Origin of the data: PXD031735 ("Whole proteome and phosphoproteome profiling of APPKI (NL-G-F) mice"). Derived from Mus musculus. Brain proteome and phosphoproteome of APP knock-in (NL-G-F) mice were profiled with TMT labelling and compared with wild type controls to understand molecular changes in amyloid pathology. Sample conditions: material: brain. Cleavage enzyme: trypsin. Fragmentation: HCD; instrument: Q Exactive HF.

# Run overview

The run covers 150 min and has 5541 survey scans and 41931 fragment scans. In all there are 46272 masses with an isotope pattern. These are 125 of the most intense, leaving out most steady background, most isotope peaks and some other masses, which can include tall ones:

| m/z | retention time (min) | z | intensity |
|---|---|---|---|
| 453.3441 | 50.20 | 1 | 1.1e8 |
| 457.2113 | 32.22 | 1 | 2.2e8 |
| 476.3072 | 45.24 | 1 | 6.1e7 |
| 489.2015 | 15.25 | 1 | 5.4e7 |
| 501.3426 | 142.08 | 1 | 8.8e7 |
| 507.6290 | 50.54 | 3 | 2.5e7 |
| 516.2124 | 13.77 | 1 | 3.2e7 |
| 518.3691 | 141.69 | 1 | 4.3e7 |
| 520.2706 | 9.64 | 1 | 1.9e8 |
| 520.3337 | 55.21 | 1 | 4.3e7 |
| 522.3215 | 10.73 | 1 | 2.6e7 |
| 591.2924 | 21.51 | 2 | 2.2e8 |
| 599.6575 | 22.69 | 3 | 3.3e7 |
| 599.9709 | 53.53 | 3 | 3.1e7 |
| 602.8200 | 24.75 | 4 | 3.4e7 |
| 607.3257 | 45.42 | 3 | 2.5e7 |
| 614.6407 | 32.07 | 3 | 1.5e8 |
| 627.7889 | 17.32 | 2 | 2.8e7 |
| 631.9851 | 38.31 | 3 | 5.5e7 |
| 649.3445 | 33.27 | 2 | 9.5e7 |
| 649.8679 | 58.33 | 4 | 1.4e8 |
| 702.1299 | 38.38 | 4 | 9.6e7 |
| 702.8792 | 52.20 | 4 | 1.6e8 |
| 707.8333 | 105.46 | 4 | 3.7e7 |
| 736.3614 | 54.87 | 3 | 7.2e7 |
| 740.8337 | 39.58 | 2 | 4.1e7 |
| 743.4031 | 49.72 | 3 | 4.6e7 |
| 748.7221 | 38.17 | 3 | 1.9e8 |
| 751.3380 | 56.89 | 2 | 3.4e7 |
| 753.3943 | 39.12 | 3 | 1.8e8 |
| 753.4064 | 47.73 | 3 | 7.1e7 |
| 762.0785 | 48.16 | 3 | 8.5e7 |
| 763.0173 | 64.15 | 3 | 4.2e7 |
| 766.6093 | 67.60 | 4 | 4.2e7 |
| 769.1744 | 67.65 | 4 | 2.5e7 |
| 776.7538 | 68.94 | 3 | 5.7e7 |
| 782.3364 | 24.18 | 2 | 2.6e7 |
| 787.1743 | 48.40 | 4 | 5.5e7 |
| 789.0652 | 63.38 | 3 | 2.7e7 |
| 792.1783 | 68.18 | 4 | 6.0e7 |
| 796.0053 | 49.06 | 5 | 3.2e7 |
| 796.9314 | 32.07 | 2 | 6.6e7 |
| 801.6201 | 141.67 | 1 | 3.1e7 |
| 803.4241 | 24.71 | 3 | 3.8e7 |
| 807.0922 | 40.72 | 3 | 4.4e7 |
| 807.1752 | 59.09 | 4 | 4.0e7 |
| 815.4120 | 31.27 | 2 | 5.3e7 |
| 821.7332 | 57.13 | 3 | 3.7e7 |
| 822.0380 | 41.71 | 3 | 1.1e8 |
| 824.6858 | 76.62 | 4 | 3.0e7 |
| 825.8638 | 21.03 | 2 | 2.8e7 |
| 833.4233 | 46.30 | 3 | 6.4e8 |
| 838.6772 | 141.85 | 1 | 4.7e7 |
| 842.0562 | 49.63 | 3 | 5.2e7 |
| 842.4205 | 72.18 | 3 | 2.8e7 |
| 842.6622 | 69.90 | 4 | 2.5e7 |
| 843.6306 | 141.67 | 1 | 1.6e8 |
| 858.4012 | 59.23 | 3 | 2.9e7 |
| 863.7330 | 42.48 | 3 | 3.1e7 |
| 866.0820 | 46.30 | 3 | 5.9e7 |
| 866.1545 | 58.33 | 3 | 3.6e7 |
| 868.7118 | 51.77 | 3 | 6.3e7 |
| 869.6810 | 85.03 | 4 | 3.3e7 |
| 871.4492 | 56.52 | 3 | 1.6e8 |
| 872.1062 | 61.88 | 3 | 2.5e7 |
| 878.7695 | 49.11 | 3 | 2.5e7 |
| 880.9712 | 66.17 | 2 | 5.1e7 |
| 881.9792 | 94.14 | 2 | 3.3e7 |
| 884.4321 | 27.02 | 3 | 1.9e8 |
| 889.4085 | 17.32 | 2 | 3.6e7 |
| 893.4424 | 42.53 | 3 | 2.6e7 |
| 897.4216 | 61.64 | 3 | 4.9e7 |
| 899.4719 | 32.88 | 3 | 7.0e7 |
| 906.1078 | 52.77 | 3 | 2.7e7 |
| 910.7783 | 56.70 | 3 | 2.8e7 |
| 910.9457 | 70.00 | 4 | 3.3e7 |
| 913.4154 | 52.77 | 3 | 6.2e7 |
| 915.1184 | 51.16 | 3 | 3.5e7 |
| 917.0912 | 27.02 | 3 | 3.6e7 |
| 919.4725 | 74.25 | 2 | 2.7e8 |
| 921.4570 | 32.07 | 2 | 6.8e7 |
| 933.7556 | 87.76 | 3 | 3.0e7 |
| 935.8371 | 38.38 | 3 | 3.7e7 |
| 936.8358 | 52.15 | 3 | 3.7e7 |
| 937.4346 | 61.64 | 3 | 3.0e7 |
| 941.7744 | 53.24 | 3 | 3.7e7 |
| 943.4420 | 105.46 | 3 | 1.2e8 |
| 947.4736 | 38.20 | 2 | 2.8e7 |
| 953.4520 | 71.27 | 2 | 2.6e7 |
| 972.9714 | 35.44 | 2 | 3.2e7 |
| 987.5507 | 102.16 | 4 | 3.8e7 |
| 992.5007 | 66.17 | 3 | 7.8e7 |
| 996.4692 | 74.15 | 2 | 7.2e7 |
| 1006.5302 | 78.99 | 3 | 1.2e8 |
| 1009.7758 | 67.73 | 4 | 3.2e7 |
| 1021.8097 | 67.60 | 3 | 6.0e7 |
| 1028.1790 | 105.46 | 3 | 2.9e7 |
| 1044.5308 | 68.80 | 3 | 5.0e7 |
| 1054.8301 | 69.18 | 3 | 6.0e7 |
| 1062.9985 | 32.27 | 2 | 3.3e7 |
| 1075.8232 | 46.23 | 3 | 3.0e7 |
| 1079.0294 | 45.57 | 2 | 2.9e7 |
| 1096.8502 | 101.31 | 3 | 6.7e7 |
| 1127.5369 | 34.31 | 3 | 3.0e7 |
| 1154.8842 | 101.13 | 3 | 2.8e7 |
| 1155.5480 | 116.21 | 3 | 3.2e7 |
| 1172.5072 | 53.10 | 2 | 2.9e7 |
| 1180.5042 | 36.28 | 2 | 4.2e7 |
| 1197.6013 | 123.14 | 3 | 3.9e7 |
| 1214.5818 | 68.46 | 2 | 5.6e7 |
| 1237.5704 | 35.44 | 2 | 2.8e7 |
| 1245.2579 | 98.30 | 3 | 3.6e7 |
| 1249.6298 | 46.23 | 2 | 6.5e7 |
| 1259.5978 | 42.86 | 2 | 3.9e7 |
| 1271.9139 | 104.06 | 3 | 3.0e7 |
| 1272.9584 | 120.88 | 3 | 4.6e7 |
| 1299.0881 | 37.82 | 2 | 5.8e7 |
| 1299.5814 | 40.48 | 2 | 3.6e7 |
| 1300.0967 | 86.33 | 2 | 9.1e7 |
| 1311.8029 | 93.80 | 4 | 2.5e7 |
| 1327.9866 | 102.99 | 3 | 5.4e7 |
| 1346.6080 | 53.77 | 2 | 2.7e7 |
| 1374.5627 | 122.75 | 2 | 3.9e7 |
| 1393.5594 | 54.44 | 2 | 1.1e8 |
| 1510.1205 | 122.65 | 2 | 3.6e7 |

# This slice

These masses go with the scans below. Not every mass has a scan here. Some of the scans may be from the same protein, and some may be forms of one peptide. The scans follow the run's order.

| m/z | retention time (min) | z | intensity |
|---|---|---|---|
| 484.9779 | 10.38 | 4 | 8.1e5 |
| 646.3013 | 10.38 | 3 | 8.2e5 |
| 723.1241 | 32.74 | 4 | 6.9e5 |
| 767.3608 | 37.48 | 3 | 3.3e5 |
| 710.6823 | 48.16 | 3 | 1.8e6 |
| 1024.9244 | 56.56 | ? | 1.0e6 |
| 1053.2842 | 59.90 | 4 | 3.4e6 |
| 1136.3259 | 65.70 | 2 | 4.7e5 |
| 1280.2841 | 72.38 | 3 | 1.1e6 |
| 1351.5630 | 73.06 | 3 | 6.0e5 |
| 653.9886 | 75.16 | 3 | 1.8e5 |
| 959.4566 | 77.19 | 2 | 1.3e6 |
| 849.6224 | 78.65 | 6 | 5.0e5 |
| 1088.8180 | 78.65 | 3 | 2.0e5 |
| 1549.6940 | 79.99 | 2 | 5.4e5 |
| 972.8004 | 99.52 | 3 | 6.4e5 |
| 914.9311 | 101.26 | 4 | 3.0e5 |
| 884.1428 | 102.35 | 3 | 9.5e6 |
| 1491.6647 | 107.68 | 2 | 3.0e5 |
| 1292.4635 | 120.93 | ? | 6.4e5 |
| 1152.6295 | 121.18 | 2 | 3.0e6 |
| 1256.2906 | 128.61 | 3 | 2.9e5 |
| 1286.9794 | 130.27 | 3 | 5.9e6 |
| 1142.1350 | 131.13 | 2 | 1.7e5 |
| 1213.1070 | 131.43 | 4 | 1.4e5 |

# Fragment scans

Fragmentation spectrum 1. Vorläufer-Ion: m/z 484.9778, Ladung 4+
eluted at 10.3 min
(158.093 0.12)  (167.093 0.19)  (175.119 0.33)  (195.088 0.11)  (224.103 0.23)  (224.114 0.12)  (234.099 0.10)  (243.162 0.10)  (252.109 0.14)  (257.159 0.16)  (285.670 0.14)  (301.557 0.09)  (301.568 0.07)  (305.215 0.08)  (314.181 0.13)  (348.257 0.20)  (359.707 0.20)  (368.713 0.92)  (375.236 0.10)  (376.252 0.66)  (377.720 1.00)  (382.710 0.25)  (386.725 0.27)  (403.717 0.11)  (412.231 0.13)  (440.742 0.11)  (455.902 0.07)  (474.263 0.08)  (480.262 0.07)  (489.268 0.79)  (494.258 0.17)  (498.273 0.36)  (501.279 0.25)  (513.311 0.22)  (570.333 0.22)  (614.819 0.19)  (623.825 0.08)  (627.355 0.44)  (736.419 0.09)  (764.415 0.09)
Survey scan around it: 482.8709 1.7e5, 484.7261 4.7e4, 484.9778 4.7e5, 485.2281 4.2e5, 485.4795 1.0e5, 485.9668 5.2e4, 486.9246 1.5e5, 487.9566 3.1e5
Peptide: (tmtpro)-AHGGHPGS(ph)PRGS(ph)LSR
Certainty: highly likely
Not ruled out: (tmtpro)-AHGGHPGS(ph)PRGSLS(ph)R (less likely)
Source protein: Proline-rich transmembrane protein 2 (Prrt2, E9PUL5)
Fragment annotation (best match):
158.093	y1-NH3
167.093	internal HG-CO
175.119	y1
195.088	internal HG
252.109	internal HGG
257.159	b2++
285.670	b3++
305.215	tag ion
314.181	b4++
348.257	a1
375.236	y3
376.252	b1
377.720	y7-H3PO4++
382.710	b5++
494.258	b8-H3PO4++
501.279	y5-H3PO4
513.311	b2
570.333	b3
627.355	b4
736.419	a5
764.415	b5

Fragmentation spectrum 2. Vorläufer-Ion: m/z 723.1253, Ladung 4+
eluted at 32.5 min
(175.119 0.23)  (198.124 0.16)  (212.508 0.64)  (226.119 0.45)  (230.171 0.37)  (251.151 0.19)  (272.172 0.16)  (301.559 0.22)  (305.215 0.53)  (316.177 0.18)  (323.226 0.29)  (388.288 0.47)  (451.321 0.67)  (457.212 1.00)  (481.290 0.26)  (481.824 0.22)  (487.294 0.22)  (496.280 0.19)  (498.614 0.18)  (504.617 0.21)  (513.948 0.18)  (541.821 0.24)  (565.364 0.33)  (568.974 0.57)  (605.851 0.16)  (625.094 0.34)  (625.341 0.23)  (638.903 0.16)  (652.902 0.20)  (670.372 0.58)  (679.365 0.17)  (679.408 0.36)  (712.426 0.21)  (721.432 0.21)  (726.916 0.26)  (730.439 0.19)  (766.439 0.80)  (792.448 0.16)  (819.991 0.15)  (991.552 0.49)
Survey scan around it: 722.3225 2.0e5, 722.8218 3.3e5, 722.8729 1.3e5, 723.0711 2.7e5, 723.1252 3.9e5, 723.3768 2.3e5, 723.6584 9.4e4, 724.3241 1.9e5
Peptide: (tmtpro)-RK(tmtpro)S(ph)SSS(ph)VHLM(ox)PQSNNK(tmtpro) isolated at M+1
Certainty: less likely
Not ruled out: (tmtpro)-RK(tmtpro)S(ph)SS(ph)SVHLM(ox)PQSNNK(tmtpro) isolated at M+1 (less likely); (tmtpro)-RK(tmtpro)S(ph)S(ph)SSVHLM(ox)PQSNNK(tmtpro) isolated at M+1 (less likely)
Source protein: Calcium/calmodulin-dependent protein kinase type II subunit gamma (Camk2g, Q923T9), if the peptide is right
Fragment annotation (best match):
305.215	tag ion
451.321	y1
481.824	b3-H3PO4++
496.280	y6++
565.364	y2
679.408	y3
766.439	y4
991.552	y6

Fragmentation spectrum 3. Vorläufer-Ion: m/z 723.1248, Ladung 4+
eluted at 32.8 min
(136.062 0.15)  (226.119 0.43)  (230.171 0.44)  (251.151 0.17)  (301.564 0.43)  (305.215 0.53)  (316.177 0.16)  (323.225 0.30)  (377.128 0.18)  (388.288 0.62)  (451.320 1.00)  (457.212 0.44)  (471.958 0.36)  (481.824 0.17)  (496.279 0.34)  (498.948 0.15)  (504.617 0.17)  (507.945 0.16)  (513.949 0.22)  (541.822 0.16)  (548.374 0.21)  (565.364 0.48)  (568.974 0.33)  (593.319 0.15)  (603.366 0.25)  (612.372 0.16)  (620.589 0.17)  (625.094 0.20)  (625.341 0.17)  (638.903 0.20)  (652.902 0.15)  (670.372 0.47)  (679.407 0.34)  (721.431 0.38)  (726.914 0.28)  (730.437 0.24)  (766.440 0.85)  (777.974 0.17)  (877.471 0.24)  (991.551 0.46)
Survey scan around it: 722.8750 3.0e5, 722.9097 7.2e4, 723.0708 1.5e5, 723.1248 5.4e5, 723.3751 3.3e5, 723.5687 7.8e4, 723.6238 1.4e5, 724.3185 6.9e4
Peptide: (tmtpro)-RK(tmtpro)S(ph)SSS(ph)VHLM(ox)PQSNNK(tmtpro) isolated at M+1
Certainty: less likely
Not ruled out: (tmtpro)-RK(tmtpro)S(ph)SS(ph)SVHLM(ox)PQSNNK(tmtpro) isolated at M+1 (less likely); (tmtpro)-RK(tmtpro)S(ph)S(ph)SSVHLM(ox)PQSNNK(tmtpro) isolated at M+1 (less likely)
Source protein: Calcium/calmodulin-dependent protein kinase type II subunit gamma (Camk2g, Q923T9), if the peptide is right
Fragment annotation (best match):
305.215	tag ion
451.320	y1
481.824	b3-H3PO4++
496.279	y6++
565.364	y2
679.407	y3
766.440	y4
877.471	y5-NH3
991.551	y6

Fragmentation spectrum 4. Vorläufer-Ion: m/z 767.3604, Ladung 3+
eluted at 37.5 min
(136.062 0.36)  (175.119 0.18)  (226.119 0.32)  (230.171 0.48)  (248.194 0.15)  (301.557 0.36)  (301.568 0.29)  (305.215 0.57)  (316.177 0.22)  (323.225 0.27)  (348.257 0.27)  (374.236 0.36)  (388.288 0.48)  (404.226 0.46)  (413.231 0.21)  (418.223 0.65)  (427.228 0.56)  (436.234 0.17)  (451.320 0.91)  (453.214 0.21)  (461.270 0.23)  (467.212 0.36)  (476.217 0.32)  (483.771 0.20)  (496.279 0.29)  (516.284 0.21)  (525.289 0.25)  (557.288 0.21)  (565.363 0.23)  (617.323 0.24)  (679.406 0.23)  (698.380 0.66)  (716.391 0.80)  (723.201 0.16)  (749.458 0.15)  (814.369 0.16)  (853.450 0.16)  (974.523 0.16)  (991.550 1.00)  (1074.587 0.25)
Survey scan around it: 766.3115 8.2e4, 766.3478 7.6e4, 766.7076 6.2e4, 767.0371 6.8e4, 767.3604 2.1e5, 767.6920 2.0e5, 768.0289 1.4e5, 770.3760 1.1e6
Peptide: (tmtpro)-S(ph)SSS(ph)VHLM(ox)PQSNNK(tmtpro)
Certainty: about even
Not ruled out: (tmtpro)-S(ph)SS(ph)SVHLM(ox)PQSNNK(tmtpro) (less likely); (tmtpro)-SS(ph)SS(ph)VHLM(ox)PQSNNK(tmtpro) (less likely); (tmtpro)-SSS(ph)S(ph)VHLM(ox)PQSNNK(tmtpro) (less likely)
Source protein: Calcium/calmodulin-dependent protein kinase type II subunit gamma (Camk2g, Q923T9)
Fragment annotation (best match):
305.215	tag ion
451.320	y1
461.270	b2-H3PO4
476.217	b6-H3PO4++
496.279	y6++
565.363	y2
679.406	y3
814.369	b5-H3PO4
974.523	y6-NH3
991.550	y6
1074.587	y7-CH4SO

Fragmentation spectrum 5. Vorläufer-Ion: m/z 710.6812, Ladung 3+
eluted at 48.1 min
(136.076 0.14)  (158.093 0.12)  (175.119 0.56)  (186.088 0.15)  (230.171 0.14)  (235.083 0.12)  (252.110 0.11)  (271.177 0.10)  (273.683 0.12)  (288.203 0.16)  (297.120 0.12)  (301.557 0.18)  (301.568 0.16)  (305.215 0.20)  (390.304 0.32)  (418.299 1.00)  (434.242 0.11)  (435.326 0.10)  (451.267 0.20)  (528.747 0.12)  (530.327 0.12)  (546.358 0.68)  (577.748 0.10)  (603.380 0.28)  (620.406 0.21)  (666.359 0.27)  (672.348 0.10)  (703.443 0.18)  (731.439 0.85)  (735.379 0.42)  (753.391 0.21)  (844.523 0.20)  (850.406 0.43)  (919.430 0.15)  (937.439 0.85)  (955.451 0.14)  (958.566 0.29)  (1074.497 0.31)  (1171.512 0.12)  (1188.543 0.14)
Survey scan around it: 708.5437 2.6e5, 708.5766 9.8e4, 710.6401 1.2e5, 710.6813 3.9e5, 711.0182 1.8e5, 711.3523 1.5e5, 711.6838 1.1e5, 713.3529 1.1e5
Peptide: (tmtpro)-IQGQLNHSDS(ph)SQYIR
Certainty: highly likely
Not ruled out: (tmtpro)-IQGQLNHS(ph)DSSQYIR (less likely)
Source protein: Ecotropic viral integration site 5 like (Evi5l, H3BKQ3)
Fragment annotation (best match):
136.076	immonium Y
158.093	y1-NH3
175.119	y1
186.088	internal QG
252.110	internal NH
271.177	y2-NH3
288.203	y2
305.215	tag ion
390.304	a1
418.299	b1
434.242	y3-NH3
451.267	y3
546.358	b2
603.380	b3
666.359	y5
703.443	a4
731.439	b4
735.379	y6-H3PO4
844.523	b5
850.406	y7-H3PO4
937.439	y8-H3PO4
958.566	b6
1074.497	y9-H3PO4
1188.543	y10-H3PO4

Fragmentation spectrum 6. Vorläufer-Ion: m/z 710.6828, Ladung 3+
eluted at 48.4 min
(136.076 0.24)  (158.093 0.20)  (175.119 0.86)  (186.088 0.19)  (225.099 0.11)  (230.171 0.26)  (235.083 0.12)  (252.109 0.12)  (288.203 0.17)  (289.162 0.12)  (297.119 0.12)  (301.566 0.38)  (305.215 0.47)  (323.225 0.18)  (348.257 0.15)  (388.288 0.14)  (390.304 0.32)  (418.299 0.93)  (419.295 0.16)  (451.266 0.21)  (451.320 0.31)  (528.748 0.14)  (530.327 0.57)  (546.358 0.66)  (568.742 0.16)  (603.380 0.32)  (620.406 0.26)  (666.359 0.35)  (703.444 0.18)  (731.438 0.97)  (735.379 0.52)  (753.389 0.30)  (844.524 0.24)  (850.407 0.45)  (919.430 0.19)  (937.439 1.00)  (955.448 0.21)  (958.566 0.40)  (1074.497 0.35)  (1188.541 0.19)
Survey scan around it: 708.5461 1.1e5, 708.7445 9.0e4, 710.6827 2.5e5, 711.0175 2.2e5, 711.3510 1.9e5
The same precursor as scan 5 and at about the same time. Shared peaks include scan 5's b3, b4, b5, b6, y1, y2, y3 and y5.
Peptide: (tmtpro)-IQGQLNHSDS(ph)SQYIR
Certainty: highly likely
Source protein: Ecotropic viral integration site 5 like (Evi5l, H3BKQ3)
Fragment annotation:
136.076	immonium Y
158.093	y1-NH3
175.119	y1
186.088	internal QG
225.099	internal HS
252.109	internal NH
288.203	y2
305.215	tag ion
390.304	a1
418.299	b1
451.266	y3
546.358	b2
603.380	b3
666.359	y5
703.444	a4
731.438	b4
735.379	y6-H3PO4
844.524	b5
850.407	y7-H3PO4
937.439	y8-H3PO4
958.566	b6
1074.497	y9-H3PO4
1188.541	y10-H3PO4

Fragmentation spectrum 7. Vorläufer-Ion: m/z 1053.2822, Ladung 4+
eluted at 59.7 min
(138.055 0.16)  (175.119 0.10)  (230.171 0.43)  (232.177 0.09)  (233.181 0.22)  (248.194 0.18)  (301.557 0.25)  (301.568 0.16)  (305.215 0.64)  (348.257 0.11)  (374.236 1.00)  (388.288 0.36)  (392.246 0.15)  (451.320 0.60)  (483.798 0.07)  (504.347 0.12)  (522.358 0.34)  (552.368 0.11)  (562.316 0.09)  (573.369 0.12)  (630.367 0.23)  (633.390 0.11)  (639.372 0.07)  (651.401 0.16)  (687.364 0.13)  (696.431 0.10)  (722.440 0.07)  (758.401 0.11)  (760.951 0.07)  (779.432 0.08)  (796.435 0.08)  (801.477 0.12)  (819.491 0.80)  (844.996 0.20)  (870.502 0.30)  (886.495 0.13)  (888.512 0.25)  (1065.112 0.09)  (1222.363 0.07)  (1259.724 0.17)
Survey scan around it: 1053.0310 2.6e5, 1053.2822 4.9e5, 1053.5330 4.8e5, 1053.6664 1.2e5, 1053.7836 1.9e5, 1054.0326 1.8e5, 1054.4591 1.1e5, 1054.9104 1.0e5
Peptide: not identified

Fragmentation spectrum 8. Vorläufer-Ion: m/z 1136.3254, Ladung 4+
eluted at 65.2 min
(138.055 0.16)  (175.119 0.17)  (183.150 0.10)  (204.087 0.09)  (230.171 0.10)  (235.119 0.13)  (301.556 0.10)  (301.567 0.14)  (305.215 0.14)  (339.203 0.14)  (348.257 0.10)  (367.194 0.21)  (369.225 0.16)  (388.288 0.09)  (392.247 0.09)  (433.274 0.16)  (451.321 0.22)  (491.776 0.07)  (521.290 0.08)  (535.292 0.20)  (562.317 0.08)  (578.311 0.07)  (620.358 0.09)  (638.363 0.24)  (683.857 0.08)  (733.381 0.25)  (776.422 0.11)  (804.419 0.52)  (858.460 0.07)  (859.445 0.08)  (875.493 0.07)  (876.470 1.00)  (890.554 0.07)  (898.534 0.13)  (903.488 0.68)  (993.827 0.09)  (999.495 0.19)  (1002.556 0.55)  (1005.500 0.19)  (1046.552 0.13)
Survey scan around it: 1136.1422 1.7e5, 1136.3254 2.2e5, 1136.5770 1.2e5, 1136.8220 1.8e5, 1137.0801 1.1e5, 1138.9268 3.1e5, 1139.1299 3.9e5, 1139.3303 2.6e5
Peptide: (tmtpro)-QENGAVVPLQAGDGEEGPAPQPHS(ph)PPSTK(tmtpro)TPPANGAPPR isolated at M+1
Certainty: less likely
Not ruled out: (tmtpro)-QENGAVVPLQAGDGEEGPAPQPHSPPSTK(tmtpro)T(ph)PPANGAPPR isolated at M+1 (less likely); (tmtpro)-QENGAVVPLQAGDGEEGPAPQPHSPPS(ph)TK(tmtpro)TPPANGAPPR isolated at M+1 (less likely); (tmtpro)-QENGAVVPLQAGDGEEGPAPQPHSPPST(ph)K(tmtpro)TPPANGAPPR isolated at M+1 (less likely)
Source protein: Proline-rich transmembrane protein 2 (Prrt2, E9PUL5), if the peptide is right
Fragment annotation (best match):
175.119	y1
235.119	internal PH
305.215	tag ion
339.203	internal PLQ
369.225	y3
433.274	b1
562.317	b2
733.381	b4
776.422	a5
804.419	b5
859.445	y9-NH3
875.493	a6
876.470	y9
903.488	b6
1002.556	b7

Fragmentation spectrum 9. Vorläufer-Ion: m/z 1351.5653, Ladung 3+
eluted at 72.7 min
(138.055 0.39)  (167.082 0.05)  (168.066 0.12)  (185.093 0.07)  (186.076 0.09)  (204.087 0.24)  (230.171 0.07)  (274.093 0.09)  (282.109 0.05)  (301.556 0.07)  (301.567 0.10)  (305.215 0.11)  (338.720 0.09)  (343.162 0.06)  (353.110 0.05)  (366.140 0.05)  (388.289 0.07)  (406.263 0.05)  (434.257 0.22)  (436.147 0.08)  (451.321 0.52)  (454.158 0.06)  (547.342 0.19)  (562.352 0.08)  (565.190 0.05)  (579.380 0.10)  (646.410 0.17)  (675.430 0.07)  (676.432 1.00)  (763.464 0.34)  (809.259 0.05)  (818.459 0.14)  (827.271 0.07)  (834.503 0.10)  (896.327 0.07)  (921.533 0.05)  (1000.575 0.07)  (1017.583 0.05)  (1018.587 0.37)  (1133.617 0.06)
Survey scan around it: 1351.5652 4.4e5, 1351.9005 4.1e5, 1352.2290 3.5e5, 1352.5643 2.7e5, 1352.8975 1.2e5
Peptide: (tmtpro)-ELVGDT(ph)GS(ph)QEGDNEQPS(ph)GSETEEDPSASPQK(tmtpro)
Certainty: less likely
Not ruled out: (tmtpro)-ELVGDT(ph)GS(ph)QEGDNEQPSGS(ph)ETEEDPSASPQK(tmtpro) (less likely); (tmtpro)-ELVGDT(ph)GS(ph)QEGDNEQPSGSET(ph)EEDPSASPQK(tmtpro) (less likely); (tmtpro)-ELVGDT(ph)GSQEGDNEQPS(ph)GS(ph)ETEEDPSASPQK(tmtpro) (less likely)
Source protein: Small integral membrane protein 13 (Smim13, E9Q942), if the peptide is right
Fragment annotation (best match):
167.082	internal PS-H2O
185.093	internal PS
305.215	tag ion
338.720	y3++
343.162	internal PSAS
406.263	a1
434.257	b1
451.321	y1
547.342	b2
562.352	y2-NH3
579.380	y2
646.410	b3
676.432	y3
763.464	y4
818.459	b5
834.503	y5
921.533	y6
1000.575	y7-H2O
1018.587	y7
1133.617	y8

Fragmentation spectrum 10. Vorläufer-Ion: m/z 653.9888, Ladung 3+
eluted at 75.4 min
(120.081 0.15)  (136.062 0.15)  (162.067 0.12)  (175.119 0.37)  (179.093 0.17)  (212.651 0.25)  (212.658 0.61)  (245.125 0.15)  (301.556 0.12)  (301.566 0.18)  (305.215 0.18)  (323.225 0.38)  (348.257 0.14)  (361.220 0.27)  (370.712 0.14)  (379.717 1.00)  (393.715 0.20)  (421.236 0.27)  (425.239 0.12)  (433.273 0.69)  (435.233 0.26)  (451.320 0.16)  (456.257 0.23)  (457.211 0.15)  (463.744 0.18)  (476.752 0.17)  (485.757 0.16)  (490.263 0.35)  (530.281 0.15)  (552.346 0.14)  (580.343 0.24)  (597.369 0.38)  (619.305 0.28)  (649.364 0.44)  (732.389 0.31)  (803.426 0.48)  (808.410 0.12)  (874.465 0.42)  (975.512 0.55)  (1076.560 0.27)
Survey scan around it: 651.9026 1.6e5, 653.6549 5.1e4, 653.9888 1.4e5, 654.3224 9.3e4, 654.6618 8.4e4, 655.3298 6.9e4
Peptide: (tmtpro)-QFS(ph)HTTAALEEVSR
Certainty: almost certain
Source protein: Reticulon-3 (Rtn3, Q9ES97)
Fragment annotation:
120.081	immonium F
175.119	y1
245.125	y2-NH3
305.215	tag ion
361.220	y3
393.715	b4-H3PO4++
433.273	b1
490.263	y4
530.281	b7-H3PO4++
552.346	a2
580.343	b2
619.305	y5
649.364	b3-H3PO4
732.389	y6
803.426	y7
874.465	y8
975.512	y9
1076.560	y10

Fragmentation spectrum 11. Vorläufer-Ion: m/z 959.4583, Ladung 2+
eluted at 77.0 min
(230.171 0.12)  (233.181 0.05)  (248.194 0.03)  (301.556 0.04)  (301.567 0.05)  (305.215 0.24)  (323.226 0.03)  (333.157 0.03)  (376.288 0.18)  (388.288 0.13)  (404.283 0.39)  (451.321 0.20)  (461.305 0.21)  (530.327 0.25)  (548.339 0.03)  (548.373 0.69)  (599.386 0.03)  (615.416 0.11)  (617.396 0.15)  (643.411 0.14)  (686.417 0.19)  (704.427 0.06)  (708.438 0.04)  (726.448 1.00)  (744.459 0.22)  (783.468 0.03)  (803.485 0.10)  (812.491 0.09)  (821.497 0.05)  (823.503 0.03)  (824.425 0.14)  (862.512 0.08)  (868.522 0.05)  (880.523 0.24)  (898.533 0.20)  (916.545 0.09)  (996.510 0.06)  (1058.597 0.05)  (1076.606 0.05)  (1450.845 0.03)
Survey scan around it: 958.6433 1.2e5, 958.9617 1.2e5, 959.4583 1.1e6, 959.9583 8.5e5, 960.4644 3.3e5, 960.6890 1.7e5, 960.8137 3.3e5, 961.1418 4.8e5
Peptide: (tmtpro)-VGS(ph)LT(ph)PPSS(ph)PK(tmtpro)
Certainty: highly likely
Source protein: AP2-associated protein kinase 1 (Aak1, Q3UHJ0)
Fragment annotation:
305.215	tag ion
376.288	a1
404.283	b1
451.321	y1
461.305	b2
530.327	b3-H3PO4
548.373	y2
617.396	y3-H3PO4
643.411	b4-H3PO4
704.427	y4-H3PO4
824.425	b5-H3PO4
898.533	y6-H3PO4
996.510	y6

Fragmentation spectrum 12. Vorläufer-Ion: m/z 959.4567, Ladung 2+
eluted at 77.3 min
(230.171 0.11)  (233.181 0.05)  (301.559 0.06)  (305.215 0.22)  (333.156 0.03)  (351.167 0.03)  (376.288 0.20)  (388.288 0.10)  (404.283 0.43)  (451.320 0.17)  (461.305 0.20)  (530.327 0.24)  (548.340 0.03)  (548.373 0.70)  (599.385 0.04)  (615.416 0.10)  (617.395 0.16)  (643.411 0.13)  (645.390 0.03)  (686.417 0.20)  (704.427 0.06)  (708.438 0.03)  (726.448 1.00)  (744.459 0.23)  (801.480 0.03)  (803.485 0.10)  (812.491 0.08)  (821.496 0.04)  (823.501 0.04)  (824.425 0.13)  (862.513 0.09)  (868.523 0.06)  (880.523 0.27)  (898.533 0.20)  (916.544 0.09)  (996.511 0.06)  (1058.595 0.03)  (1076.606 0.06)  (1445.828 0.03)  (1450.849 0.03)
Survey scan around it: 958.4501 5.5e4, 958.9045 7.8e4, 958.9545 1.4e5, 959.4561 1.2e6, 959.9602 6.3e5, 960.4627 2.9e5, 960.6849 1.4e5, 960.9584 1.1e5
The same precursor as scan 11 and at about the same time. Shared peaks include that scan's b1, b2, y1, y2 and y6.
Peptide: (tmtpro)-VGS(ph)LT(ph)PPSS(ph)PK(tmtpro)
Certainty: highly likely
Source protein: AP2-associated protein kinase 1 (Aak1, Q3UHJ0)
Fragment annotation:
305.215	tag ion
376.288	a1
404.283	b1
451.320	y1
461.305	b2
530.327	b3-H3PO4
548.373	y2
617.395	y3-H3PO4
643.411	b4-H3PO4
704.427	y4-H3PO4
801.480	y5-H3PO4
824.425	b5-H3PO4
898.533	y6-H3PO4
996.511	y6

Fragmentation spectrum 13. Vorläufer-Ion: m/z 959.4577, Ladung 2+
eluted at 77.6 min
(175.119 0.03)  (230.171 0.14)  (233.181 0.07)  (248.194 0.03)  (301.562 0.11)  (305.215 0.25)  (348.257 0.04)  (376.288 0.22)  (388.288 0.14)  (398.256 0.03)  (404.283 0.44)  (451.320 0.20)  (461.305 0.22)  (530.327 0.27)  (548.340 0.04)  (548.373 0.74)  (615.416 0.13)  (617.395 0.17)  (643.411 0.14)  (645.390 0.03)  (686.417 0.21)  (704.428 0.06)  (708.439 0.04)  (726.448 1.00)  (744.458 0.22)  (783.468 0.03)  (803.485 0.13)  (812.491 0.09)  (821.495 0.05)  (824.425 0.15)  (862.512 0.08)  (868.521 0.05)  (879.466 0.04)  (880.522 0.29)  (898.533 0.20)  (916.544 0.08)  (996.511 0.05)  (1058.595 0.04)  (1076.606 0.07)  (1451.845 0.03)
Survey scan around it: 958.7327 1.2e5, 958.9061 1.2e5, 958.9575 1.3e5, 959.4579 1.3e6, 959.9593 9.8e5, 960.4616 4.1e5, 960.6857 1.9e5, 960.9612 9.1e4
The same precursor as scan 11. Recurring here: that scan's b1, b2, y1, y2 and y6.
Peptide: (tmtpro)-VGS(ph)LT(ph)PPSS(ph)PK(tmtpro)
Certainty: highly likely
Source protein: AP2-associated protein kinase 1 (Aak1, Q3UHJ0)
Fragment annotation:
305.215	tag ion
376.288	a1
404.283	b1
451.320	y1
461.305	b2
530.327	b3-H3PO4
548.373	y2
617.395	y3-H3PO4
643.411	b4-H3PO4
704.428	y4-H3PO4
824.425	b5-H3PO4
898.533	y6-H3PO4
996.511	y6

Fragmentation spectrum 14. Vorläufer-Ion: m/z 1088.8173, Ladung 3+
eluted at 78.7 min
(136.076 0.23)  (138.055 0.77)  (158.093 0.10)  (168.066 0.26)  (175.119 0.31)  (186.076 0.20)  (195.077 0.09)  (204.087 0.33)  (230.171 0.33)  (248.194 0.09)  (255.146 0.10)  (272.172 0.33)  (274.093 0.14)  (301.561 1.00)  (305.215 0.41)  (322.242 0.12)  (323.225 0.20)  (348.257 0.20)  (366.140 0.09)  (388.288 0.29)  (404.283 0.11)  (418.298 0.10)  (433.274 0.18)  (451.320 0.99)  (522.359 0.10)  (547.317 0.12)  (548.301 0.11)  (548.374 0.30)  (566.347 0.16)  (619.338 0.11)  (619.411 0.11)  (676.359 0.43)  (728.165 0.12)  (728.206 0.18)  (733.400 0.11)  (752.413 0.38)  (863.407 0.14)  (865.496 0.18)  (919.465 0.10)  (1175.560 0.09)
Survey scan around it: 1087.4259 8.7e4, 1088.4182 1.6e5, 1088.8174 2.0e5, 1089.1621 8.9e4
Peptide: (tmtpro)-QNEPGS(ph)FES(ph)QSSLDQN(deam)GQLGEDK(tmtpro) isolated at M+1
Certainty: about even
Not ruled out: (tmtpro)-QNEPGS(ph)FES(ph)QSSLDQ(deam)NGQLGEDK(tmtpro) isolated at M+1 (less likely)
Source protein: Capping protein-inhibiting regulator of actin dynamics (Cracd, Q5PR69), if the peptide is right
Fragment annotation (best match):
305.215	tag ion
433.274	b1
451.320	y1
547.317	b2
566.347	y2
676.359	b3
752.413	y4
865.496	y5
1175.560	b8-H3PO4

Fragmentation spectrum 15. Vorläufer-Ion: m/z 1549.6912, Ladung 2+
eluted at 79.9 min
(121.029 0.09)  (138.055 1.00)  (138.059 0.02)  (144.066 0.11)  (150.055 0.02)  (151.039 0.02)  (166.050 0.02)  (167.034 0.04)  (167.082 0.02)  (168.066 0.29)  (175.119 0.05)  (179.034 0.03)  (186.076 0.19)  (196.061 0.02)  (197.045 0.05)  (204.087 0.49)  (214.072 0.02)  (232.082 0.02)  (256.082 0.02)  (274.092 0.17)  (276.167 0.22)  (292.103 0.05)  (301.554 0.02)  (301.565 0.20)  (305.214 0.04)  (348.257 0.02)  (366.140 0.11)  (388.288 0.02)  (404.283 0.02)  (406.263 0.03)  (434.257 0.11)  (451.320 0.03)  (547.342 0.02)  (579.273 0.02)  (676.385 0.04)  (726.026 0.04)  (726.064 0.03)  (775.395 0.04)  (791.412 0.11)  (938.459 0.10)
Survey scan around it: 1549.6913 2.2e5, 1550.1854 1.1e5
Peptide: (tmtpro)-EIEDLSQSQS(ph)PESETDYPVSTDTR isolated at M+1
Certainty: less likely
Not ruled out: (tmtpro)-EIEDLS(ph)QSQSPESETDYPVSTDTR isolated at M+1 (less likely); (tmtpro)-EIEDLSQS(ph)QSPESETDYPVSTDTR isolated at M+1 (less likely); (tmtpro)-EIEDLSQSQSPES(ph)ETDYPVSTDTR isolated at M+1 (less likely)
Source protein: Neurobeachin (Nbea, Q9EPN1), if the peptide is right
Fragment annotation (best match):
175.119	y1
276.167	y2
305.214	tag ion
406.263	a1
434.257	b1
547.342	b2
579.273	y5
676.385	b3
775.395	y7
791.412	b4
938.459	y8

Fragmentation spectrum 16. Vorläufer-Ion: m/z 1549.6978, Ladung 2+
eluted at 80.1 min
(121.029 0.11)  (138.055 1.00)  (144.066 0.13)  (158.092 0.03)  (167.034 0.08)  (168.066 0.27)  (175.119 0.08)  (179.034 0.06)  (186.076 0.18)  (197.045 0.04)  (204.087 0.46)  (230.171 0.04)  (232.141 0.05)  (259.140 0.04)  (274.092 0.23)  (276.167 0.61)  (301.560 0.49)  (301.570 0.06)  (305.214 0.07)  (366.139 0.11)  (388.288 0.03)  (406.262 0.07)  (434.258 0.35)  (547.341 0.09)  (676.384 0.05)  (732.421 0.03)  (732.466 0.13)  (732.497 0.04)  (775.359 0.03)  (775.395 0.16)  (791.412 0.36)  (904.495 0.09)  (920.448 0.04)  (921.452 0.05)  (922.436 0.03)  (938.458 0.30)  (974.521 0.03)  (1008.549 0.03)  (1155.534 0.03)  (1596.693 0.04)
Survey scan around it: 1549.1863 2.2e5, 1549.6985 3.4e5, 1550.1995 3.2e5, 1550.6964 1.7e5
Peptide: (tmtpro)-EIEDLSQSQS(ph)PESETDYPVSTDTR isolated at M+1
Certainty: less likely
Not ruled out: (tmtpro)-EIEDLS(ph)QSQSPESETDYPVSTDTR isolated at M+1 (less likely); (tmtpro)-EIEDLSQS(ph)QSPESETDYPVSTDTR isolated at M+1 (less likely)
Source protein: Neurobeachin (Nbea, Q9EPN1)
Fragment annotation (best match):
158.092	y1-NH3
175.119	y1
259.140	y2-NH3
276.167	y2
305.214	tag ion
406.262	a1
434.258	b1
547.341	b2
676.384	b3
775.395	y7
791.412	b4
904.495	b5
920.448	y8-H2O
921.452	y8-H2O isotope
938.458	y8
1596.693	y14

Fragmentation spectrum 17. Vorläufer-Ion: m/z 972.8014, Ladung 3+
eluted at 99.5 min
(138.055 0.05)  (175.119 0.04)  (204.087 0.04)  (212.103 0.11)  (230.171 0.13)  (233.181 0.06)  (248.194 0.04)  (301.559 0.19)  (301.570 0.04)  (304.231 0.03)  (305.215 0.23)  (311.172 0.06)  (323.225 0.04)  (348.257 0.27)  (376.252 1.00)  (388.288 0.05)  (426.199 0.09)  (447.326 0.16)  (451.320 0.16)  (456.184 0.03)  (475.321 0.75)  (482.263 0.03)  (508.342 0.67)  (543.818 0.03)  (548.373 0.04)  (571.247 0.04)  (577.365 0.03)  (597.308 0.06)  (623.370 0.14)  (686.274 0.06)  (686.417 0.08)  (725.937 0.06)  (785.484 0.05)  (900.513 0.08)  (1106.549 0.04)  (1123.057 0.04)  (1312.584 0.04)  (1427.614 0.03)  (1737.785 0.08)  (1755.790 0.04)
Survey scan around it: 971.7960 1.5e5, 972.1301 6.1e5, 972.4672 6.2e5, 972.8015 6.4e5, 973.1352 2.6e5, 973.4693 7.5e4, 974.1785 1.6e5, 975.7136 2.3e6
Peptide: (tmtpro)-AVPNVDAGS(ph)IISDTERS(ph)DDGK(tmtpro) isolated at M+2
Certainty: about even
Not ruled out: (tmtpro)-AVPNVDAGSIIS(ph)DTERS(ph)DDGK(tmtpro) isolated at M+2 (less likely); (tmtpro)-AVPNVDAGSIISDT(ph)ERS(ph)DDGK(tmtpro) isolated at M+2 (less likely); (tmtpro)-AVPNVDAGS(ph)IISDT(ph)ERSDDGK(tmtpro) isolated at M+2 (less likely)
Source protein: Neurobeachin (Nbea, Q9EPN1)
Fragment annotation (best match):
212.103	internal PN
305.215	tag ion
311.172	internal VPN
348.257	a1
376.252	b1
426.199	internal PNVD
447.326	a2
451.320	y1
475.321	b2
482.263	y6-H3PO4++
508.342	y2
597.308	y8-H3PO4++
623.370	y3
686.417	b4
785.484	b5
900.513	b6

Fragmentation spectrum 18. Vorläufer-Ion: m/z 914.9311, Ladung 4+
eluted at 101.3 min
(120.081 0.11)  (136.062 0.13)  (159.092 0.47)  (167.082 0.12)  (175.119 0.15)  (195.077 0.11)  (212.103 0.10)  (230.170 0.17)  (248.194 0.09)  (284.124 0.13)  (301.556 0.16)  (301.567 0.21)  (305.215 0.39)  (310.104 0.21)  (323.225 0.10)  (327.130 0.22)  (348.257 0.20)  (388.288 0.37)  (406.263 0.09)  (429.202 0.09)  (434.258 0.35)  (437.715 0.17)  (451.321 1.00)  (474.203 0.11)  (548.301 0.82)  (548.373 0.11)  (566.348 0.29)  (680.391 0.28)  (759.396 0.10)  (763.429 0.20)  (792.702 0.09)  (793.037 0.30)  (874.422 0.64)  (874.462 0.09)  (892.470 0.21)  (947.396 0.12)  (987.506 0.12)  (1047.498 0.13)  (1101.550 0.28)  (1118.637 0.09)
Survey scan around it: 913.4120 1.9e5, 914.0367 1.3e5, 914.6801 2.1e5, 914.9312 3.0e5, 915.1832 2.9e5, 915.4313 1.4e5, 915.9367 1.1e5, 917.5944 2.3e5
Peptide: (tmtpro)-ENPNDLGGWAAHGDRES(ph)PADLLEM(ox)NDK(tmtpro) isolated at M+1
Certainty: highly likely
Source protein: Reticulon-3 (Rtn3, Q9ES97)
Fragment annotation:
159.092	immonium W
212.103	internal NP
284.124	internal PAD
305.215	tag ion
327.130	internal PND
406.263	a1
434.258	b1
451.321	y1
548.301	b2
566.348	y2
680.391	y3
759.396	b4
763.429	y4-CH4SO
874.422	b5
892.470	y5-CH4SO
987.506	b6
1101.550	b8
1118.637	y7-CH4SO

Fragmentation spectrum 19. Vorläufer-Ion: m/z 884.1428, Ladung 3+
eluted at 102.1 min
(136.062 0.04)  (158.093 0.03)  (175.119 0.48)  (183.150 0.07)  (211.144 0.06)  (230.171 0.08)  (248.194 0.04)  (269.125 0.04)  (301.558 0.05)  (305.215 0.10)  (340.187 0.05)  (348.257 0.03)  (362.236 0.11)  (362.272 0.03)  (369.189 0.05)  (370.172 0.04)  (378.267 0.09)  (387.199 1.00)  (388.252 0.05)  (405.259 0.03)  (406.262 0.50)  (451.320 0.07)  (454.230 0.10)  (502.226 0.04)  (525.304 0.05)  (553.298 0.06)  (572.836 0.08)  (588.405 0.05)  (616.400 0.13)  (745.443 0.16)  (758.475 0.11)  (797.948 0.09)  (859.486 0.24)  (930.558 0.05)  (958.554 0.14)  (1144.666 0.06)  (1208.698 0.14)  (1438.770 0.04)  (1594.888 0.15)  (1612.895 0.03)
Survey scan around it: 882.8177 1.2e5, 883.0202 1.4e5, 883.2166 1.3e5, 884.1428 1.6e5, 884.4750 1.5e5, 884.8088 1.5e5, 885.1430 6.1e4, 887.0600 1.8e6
Peptide: (tmtpro)-TPLENVPGNLS(ph)PIK(tmtpro)DPDR
Certainty: almost certain
Source protein: Neurobeachin (Nbea, Q9EPN1)
Fragment annotation:
158.093	y1-NH3
175.119	y1
183.150	internal PL-CO
211.144	internal PL
269.125	internal PGN
305.215	tag ion
340.187	internal PLE
369.189	y3-H2O
370.172	y3-NH3
378.267	a1
387.199	y3
406.262	b1
454.230	internal PLEN
502.226	y4
553.298	internal PLENV
572.836	y7++
588.405	a3
616.400	b3
745.443	b4
758.475	internal PIK(tmtpro)D
797.948	y12-H3PO4++
859.486	b5
930.558	a6
958.554	b6
1144.666	y7
1594.888	y12-H3PO4

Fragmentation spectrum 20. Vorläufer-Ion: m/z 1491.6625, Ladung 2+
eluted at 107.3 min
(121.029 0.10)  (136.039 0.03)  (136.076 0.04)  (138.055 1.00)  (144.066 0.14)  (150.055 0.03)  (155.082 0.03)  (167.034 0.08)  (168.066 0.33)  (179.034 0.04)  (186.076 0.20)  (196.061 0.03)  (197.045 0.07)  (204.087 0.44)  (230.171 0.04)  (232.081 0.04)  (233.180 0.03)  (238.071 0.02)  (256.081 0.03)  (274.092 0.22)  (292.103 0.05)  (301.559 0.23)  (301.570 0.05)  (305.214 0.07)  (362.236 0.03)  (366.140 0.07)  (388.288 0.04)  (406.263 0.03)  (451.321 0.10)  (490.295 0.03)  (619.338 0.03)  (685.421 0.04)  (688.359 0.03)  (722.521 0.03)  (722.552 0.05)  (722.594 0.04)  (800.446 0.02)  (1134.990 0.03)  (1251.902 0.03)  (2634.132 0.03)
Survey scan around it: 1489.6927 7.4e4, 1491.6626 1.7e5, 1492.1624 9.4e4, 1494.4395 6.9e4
Peptide: (tmtpro)-GQES(ph)SSDQEQVDVES(ph)IDFSK(tmtpro)
Certainty: about even
Not ruled out: (tmtpro)-GQESSS(ph)DQEQVDVES(ph)IDFSK(tmtpro) (less likely); (tmtpro)-GQESS(ph)SDQEQVDVES(ph)IDFSK(tmtpro) (less likely)
Source protein: Chromosome alignment-maintaining phosphoprotein 1 (Champ1, Q8K327)
Fragment annotation (best match):
305.214	tag ion
362.236	b1
451.321	y1
490.295	b2
619.338	b3
685.421	y3
688.359	b4-H3PO4
800.446	y4

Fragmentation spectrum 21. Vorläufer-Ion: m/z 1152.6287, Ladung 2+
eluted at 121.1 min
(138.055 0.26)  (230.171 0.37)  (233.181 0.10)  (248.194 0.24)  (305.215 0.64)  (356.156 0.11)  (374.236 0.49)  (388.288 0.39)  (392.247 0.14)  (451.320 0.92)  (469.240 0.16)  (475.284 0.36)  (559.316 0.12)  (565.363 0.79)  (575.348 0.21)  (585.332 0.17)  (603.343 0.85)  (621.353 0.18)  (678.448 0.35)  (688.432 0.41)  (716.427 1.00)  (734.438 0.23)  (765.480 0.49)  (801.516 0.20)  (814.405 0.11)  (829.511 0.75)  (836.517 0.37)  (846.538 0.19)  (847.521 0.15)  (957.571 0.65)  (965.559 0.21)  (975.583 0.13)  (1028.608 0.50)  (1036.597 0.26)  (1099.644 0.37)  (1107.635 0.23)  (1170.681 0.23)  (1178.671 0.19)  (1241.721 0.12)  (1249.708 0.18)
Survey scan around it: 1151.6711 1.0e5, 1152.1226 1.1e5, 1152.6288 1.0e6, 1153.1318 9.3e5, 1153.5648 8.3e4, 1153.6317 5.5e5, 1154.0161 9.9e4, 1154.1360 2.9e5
Peptide: (tmtpro)-ST(ph)QLLQAAAAEASLNK(tmtpro)
Certainty: about even
Not ruled out: (tmtpro)-S(ph)TQLLQAAAAEASLNK(tmtpro) (about even)
Source protein: AP2-associated protein kinase 1 (Aak1, Q3UHJ0)
Fragment annotation (best match):
305.215	tag ion
392.247	b1
451.320	y1
475.284	b2-H3PO4
565.363	y2
603.343	b3-H3PO4
678.448	y3
716.427	b4-H3PO4
765.480	y4
814.405	b4
829.511	b5-H3PO4
836.517	y5
957.571	b6-H3PO4
965.559	y6
1028.608	b7-H3PO4
1036.597	y7
1099.644	b8-H3PO4
1107.635	y8
1170.681	b9-H3PO4
1178.671	y9
1241.721	b10-H3PO4
1249.708	y10

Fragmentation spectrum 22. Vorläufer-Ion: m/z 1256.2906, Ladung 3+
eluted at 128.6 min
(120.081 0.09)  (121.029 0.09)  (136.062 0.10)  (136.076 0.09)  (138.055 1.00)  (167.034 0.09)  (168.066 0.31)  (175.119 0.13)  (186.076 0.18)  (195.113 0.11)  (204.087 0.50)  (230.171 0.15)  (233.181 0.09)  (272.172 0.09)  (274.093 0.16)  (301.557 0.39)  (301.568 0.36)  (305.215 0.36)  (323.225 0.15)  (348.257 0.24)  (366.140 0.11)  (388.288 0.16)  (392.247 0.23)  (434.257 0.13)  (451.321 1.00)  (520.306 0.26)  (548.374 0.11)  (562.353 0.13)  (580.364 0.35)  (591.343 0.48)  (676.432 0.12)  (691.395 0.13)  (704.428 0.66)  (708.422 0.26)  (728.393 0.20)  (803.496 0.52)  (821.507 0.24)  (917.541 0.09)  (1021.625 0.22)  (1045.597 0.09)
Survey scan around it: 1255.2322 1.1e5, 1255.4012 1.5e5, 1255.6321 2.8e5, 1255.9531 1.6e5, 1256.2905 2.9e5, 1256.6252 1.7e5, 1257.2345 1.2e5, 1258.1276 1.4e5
Peptide: (tmtpro)-SQAIVNQNS(ph)ETELMLEGDDDAVSLLQEK(tmtpro) isolated at M+2
Certainty: more likely than not
Not ruled out: (tmtpro)-SQAIVNQNSET(ph)ELMLEGDDDAVSLLQEK(tmtpro) isolated at M+2 (less likely)
Source protein: Neurobeachin (Nbea, Q9EPN1)
Fragment annotation (best match):
305.215	tag ion
392.247	b1
451.321	y1
520.306	b2
562.353	y2-H2O
580.364	y2
591.343	b3
676.432	a4
691.395	y3-NH3
704.428	b4
708.422	y3
803.496	b5
821.507	y4
917.541	b6
1021.625	y6
1045.597	b7

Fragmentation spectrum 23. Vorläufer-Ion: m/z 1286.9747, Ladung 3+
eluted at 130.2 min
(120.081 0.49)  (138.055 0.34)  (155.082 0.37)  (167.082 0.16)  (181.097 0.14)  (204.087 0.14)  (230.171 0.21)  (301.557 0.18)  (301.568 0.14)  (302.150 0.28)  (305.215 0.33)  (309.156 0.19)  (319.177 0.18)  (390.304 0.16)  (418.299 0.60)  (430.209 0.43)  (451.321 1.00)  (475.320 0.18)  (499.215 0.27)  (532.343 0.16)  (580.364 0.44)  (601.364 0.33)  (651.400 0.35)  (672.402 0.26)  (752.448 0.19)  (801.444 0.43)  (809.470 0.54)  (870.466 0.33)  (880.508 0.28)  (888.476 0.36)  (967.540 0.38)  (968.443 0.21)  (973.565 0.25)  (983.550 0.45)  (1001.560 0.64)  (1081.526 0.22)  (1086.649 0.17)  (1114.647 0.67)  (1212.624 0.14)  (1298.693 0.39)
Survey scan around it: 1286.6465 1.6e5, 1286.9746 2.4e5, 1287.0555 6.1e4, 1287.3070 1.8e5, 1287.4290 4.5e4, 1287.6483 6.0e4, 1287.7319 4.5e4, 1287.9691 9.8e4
Peptide: (tmtpro)-LGGS(ph)AESLIPGFQPTQGDAFTTPSFSAGTAEK(tmtpro) isolated at M+1
Certainty: almost certain
Source protein: AP2-associated protein kinase 1 (Aak1, Q3UHJ0)
Fragment annotation:
120.081	immonium F
155.082	internal PG
302.150	internal PGF
305.215	tag ion
390.304	a1
418.299	b1
430.209	internal PGFQ
451.321	y1
475.320	b2
499.215	internal PTQGD
532.343	b3
580.364	y2
601.364	b4-H3PO4
651.400	y3
672.402	b5-H3PO4
752.448	y4
801.444	b6-H3PO4
809.470	y5
880.508	y6
888.476	b7-H3PO4
967.540	y7
968.443	b7-H2O
1001.560	b8-H3PO4
1081.526	b8-H2O
1114.647	b9-H3PO4
1212.624	b9
1298.693	y10

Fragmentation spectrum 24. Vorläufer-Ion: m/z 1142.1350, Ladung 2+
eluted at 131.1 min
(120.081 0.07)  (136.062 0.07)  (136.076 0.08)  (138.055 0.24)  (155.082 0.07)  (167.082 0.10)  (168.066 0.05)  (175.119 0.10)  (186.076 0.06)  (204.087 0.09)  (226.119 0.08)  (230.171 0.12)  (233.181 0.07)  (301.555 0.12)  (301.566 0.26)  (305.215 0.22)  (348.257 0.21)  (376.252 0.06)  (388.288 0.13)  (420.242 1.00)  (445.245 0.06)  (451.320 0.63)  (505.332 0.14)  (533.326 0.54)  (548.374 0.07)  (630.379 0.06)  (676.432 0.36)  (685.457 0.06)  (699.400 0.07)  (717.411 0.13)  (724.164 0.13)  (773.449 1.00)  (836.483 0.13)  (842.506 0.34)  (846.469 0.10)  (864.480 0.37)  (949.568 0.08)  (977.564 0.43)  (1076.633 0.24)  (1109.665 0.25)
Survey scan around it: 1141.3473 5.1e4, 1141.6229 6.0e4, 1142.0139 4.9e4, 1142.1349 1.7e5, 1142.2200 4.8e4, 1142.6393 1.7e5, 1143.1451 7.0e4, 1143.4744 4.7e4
Peptide: (tmtpro)-DLPSFLVPGLPS(ph)PQK(tmtpro)
Certainty: almost certain
Source protein: Capping protein-inhibiting regulator of actin dynamics (Cracd, Q5PR69)
Fragment annotation:
120.081	immonium F
155.082	internal PG
226.119	internal PQ
305.215	tag ion
420.242	b1
445.245	internal LPSF
451.320	y1
505.332	a2
533.326	b2
630.379	b3
676.432	y3
699.400	b4-H2O
717.411	b4
836.483	a5
842.506	y5-H3PO4
846.469	b5-H2O
864.480	b5
949.568	a6
977.564	b6
1076.633	b7
1109.665	y8-H3PO4

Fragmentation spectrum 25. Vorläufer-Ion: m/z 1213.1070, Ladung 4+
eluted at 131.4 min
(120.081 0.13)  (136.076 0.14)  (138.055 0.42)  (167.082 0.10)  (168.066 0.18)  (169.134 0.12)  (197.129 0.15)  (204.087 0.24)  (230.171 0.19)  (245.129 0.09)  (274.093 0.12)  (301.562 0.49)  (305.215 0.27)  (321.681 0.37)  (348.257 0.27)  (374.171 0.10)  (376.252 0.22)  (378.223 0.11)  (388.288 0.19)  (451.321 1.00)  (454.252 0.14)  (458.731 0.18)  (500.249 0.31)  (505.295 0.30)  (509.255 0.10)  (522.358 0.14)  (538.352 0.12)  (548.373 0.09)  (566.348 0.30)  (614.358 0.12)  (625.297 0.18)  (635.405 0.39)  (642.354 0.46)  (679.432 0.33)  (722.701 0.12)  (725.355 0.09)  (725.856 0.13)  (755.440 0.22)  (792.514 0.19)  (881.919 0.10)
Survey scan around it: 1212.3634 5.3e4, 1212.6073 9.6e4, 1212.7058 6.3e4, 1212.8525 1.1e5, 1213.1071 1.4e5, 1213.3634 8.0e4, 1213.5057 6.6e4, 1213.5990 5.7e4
Peptide: [+304.2071]-AEHIC[+58.0055]TYS[+79.9663]LSPSELPVASVEK[+304.2071]DSPES[+79.9663]PFEVIIDK[+304.2071] isolated at M+2
Certainty: less likely
Not ruled out: [+304.2071]-AEHIC[+58.0055]TYS[+79.9663]LSPSELPVASVEK[+304.2071]DS[+79.9663]PESPFEVIIDK[+304.2071] isolated at M+2 (less likely); [+304.2071]-AEHIC[+58.0055]T[+79.9663]YSLSPSELPVASVEK[+304.2071]DSPES[+79.9663]PFEVIIDK[+304.2071] isolated at M+2 (less likely); [+304.2071]-AEHIC[+58.0055]T[+79.9663]YSLSPSELPVASVEK[+304.2071]DS[+79.9663]PESPFEVIIDK[+304.2071] isolated at M+2 (less likely)
Source protein: Reticulon-3 (Rtn3, Q9ES97), if the peptide is right
Fragment annotation (best match):
120.081	immonium F
136.076	immonium Y
169.134	internal PV-CO
197.129	internal PV
245.129	internal PF
305.215	tag ion
321.681	b3++
348.257	a1
374.171	internal PFE
376.252	b1
378.223	b4++
451.321	y1
458.731	b5++
500.249	b6-H2O++
505.295	b2
509.255	b6++
566.348	y2
614.358	a3
625.297	b8-H3PO4++
642.354	b3
679.432	y3
725.355	b10-H3PO4++
725.856	b10-H3PO4++ isotope
755.440	b4
792.514	y4
881.919	b13-H3PO4++

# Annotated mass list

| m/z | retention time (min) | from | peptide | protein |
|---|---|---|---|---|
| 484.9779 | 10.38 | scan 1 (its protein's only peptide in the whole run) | (tmtpro)-AHGGHPGS(ph)PRGS(ph)LSR (site uncertain) | Prrt2 (rests on one peptide) |
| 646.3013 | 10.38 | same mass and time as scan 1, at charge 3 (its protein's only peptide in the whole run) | (tmtpro)-AHGGHPGS(ph)PRGS(ph)LSR (site uncertain) | Prrt2 (rests on one peptide) |
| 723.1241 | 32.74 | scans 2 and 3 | (tmtpro)-RK(tmtpro)S(ph)SSS(ph)VHLM(ox)PQSNNK(tmtpro) isolated at M+1 (only a guess) | Camk2g, if the peptide is right |
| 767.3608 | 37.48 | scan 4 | (tmtpro)-S(ph)SSS(ph)VHLM(ox)PQSNNK(tmtpro) (site uncertain) | Camk2g |
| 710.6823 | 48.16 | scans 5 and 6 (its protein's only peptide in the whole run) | (tmtpro)-IQGQLNHSDS(ph)SQYIR | Evi5l (rests on one peptide) |
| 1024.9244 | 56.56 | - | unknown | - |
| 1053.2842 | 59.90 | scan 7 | unknown | - |
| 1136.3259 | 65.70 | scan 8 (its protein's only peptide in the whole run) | (tmtpro)-QENGAVVPLQAGDGEEGPAPQPHS(ph)PPSTK(tmtpro)TPPANGAPPR isolated at M+1 (only a guess) | Prrt2, if the peptide is right (rests on one peptide) |
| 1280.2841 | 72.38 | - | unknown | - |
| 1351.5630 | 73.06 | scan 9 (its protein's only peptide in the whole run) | (tmtpro)-ELVGDT(ph)GS(ph)QEGDNEQPS(ph)GSETEEDPSASPQK(tmtpro) (only a guess) | Smim13, if the peptide is right (rests on one peptide) |
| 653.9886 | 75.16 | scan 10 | (tmtpro)-QFS(ph)HTTAALEEVSR | Rtn3 |
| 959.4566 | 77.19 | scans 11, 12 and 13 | (tmtpro)-VGS(ph)LT(ph)PPSS(ph)PK(tmtpro) | Aak1 |
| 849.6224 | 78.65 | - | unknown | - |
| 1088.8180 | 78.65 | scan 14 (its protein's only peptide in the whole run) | (tmtpro)-QNEPGS(ph)FES(ph)QSSLDQN(deam)GQLGEDK(tmtpro) isolated at M+1 (uncertain) | Cracd, if the peptide is right (rests on one peptide) |
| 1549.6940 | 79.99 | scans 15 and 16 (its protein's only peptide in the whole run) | (tmtpro)-EIEDLSQSQS(ph)PESETDYPVSTDTR isolated at M+1 (site uncertain) | Nbea (rests on one peptide) |
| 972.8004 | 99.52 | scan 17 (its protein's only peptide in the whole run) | (tmtpro)-AVPNVDAGS(ph)IISDTERS(ph)DDGK(tmtpro) isolated at M+2 (site uncertain) | Nbea (rests on one peptide) |
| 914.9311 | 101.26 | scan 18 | (tmtpro)-ENPNDLGGWAAHGDRES(ph)PADLLEM(ox)NDK(tmtpro) isolated at M+1 | Rtn3 |
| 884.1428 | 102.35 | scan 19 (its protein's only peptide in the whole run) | (tmtpro)-TPLENVPGNLS(ph)PIK(tmtpro)DPDR | Nbea (rests on one peptide) |
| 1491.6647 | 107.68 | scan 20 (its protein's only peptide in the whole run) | (tmtpro)-GQES(ph)SSDQEQVDVES(ph)IDFSK(tmtpro) (site uncertain) | Champ1 (rests on one peptide) |
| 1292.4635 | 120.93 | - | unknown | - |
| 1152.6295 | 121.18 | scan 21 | (tmtpro)-ST(ph)QLLQAAAAEASLNK(tmtpro) (site uncertain) | Aak1 |
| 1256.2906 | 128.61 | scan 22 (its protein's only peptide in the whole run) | (tmtpro)-SQAIVNQNS(ph)ETELMLEGDDDAVSLLQEK(tmtpro) isolated at M+2 (site uncertain) | Nbea (rests on one peptide) |
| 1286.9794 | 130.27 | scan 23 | (tmtpro)-LGGS(ph)AESLIPGFQPTQGDAFTTPSFSAGTAEK(tmtpro) isolated at M+1 | Aak1 |
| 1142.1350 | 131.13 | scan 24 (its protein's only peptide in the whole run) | (tmtpro)-DLPSFLVPGLPS(ph)PQK(tmtpro) | Cracd (rests on one peptide) |
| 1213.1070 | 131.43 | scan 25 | [+304.2071]-AEHIC[+58.0055]TYS[+79.9663]LSPSELPVASVEK[+304.2071]DSPES[+79.9663]PFEVIIDK[+304.2071] isolated at M+2 (only a guess) | Rtn3, if the peptide is right |

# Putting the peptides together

- Scans 10 and 18: 2 peptides of Reticulon-3 (Rtn3, Q9ES97). These scans cover residues 254-280 and 301-314 of its 964 residues. Scan 25 may belong here too.
- Scans 11, 12, 13, 21 and 23: 3 peptides of AP2-associated protein kinase 1 (Aak1, Q3UHJ0). These scans cover residues 614-624, 650-665 and 726-757 of its 959 residues.
- Scans 16, 17, 19 and 22: 4 peptides of Neurobeachin (Nbea, Q9EPN1). These scans cover residues 992-1015, 1241-1261, 1509-1526 and 2106-2133 of its 2936 residues. Scan 15 may belong here too.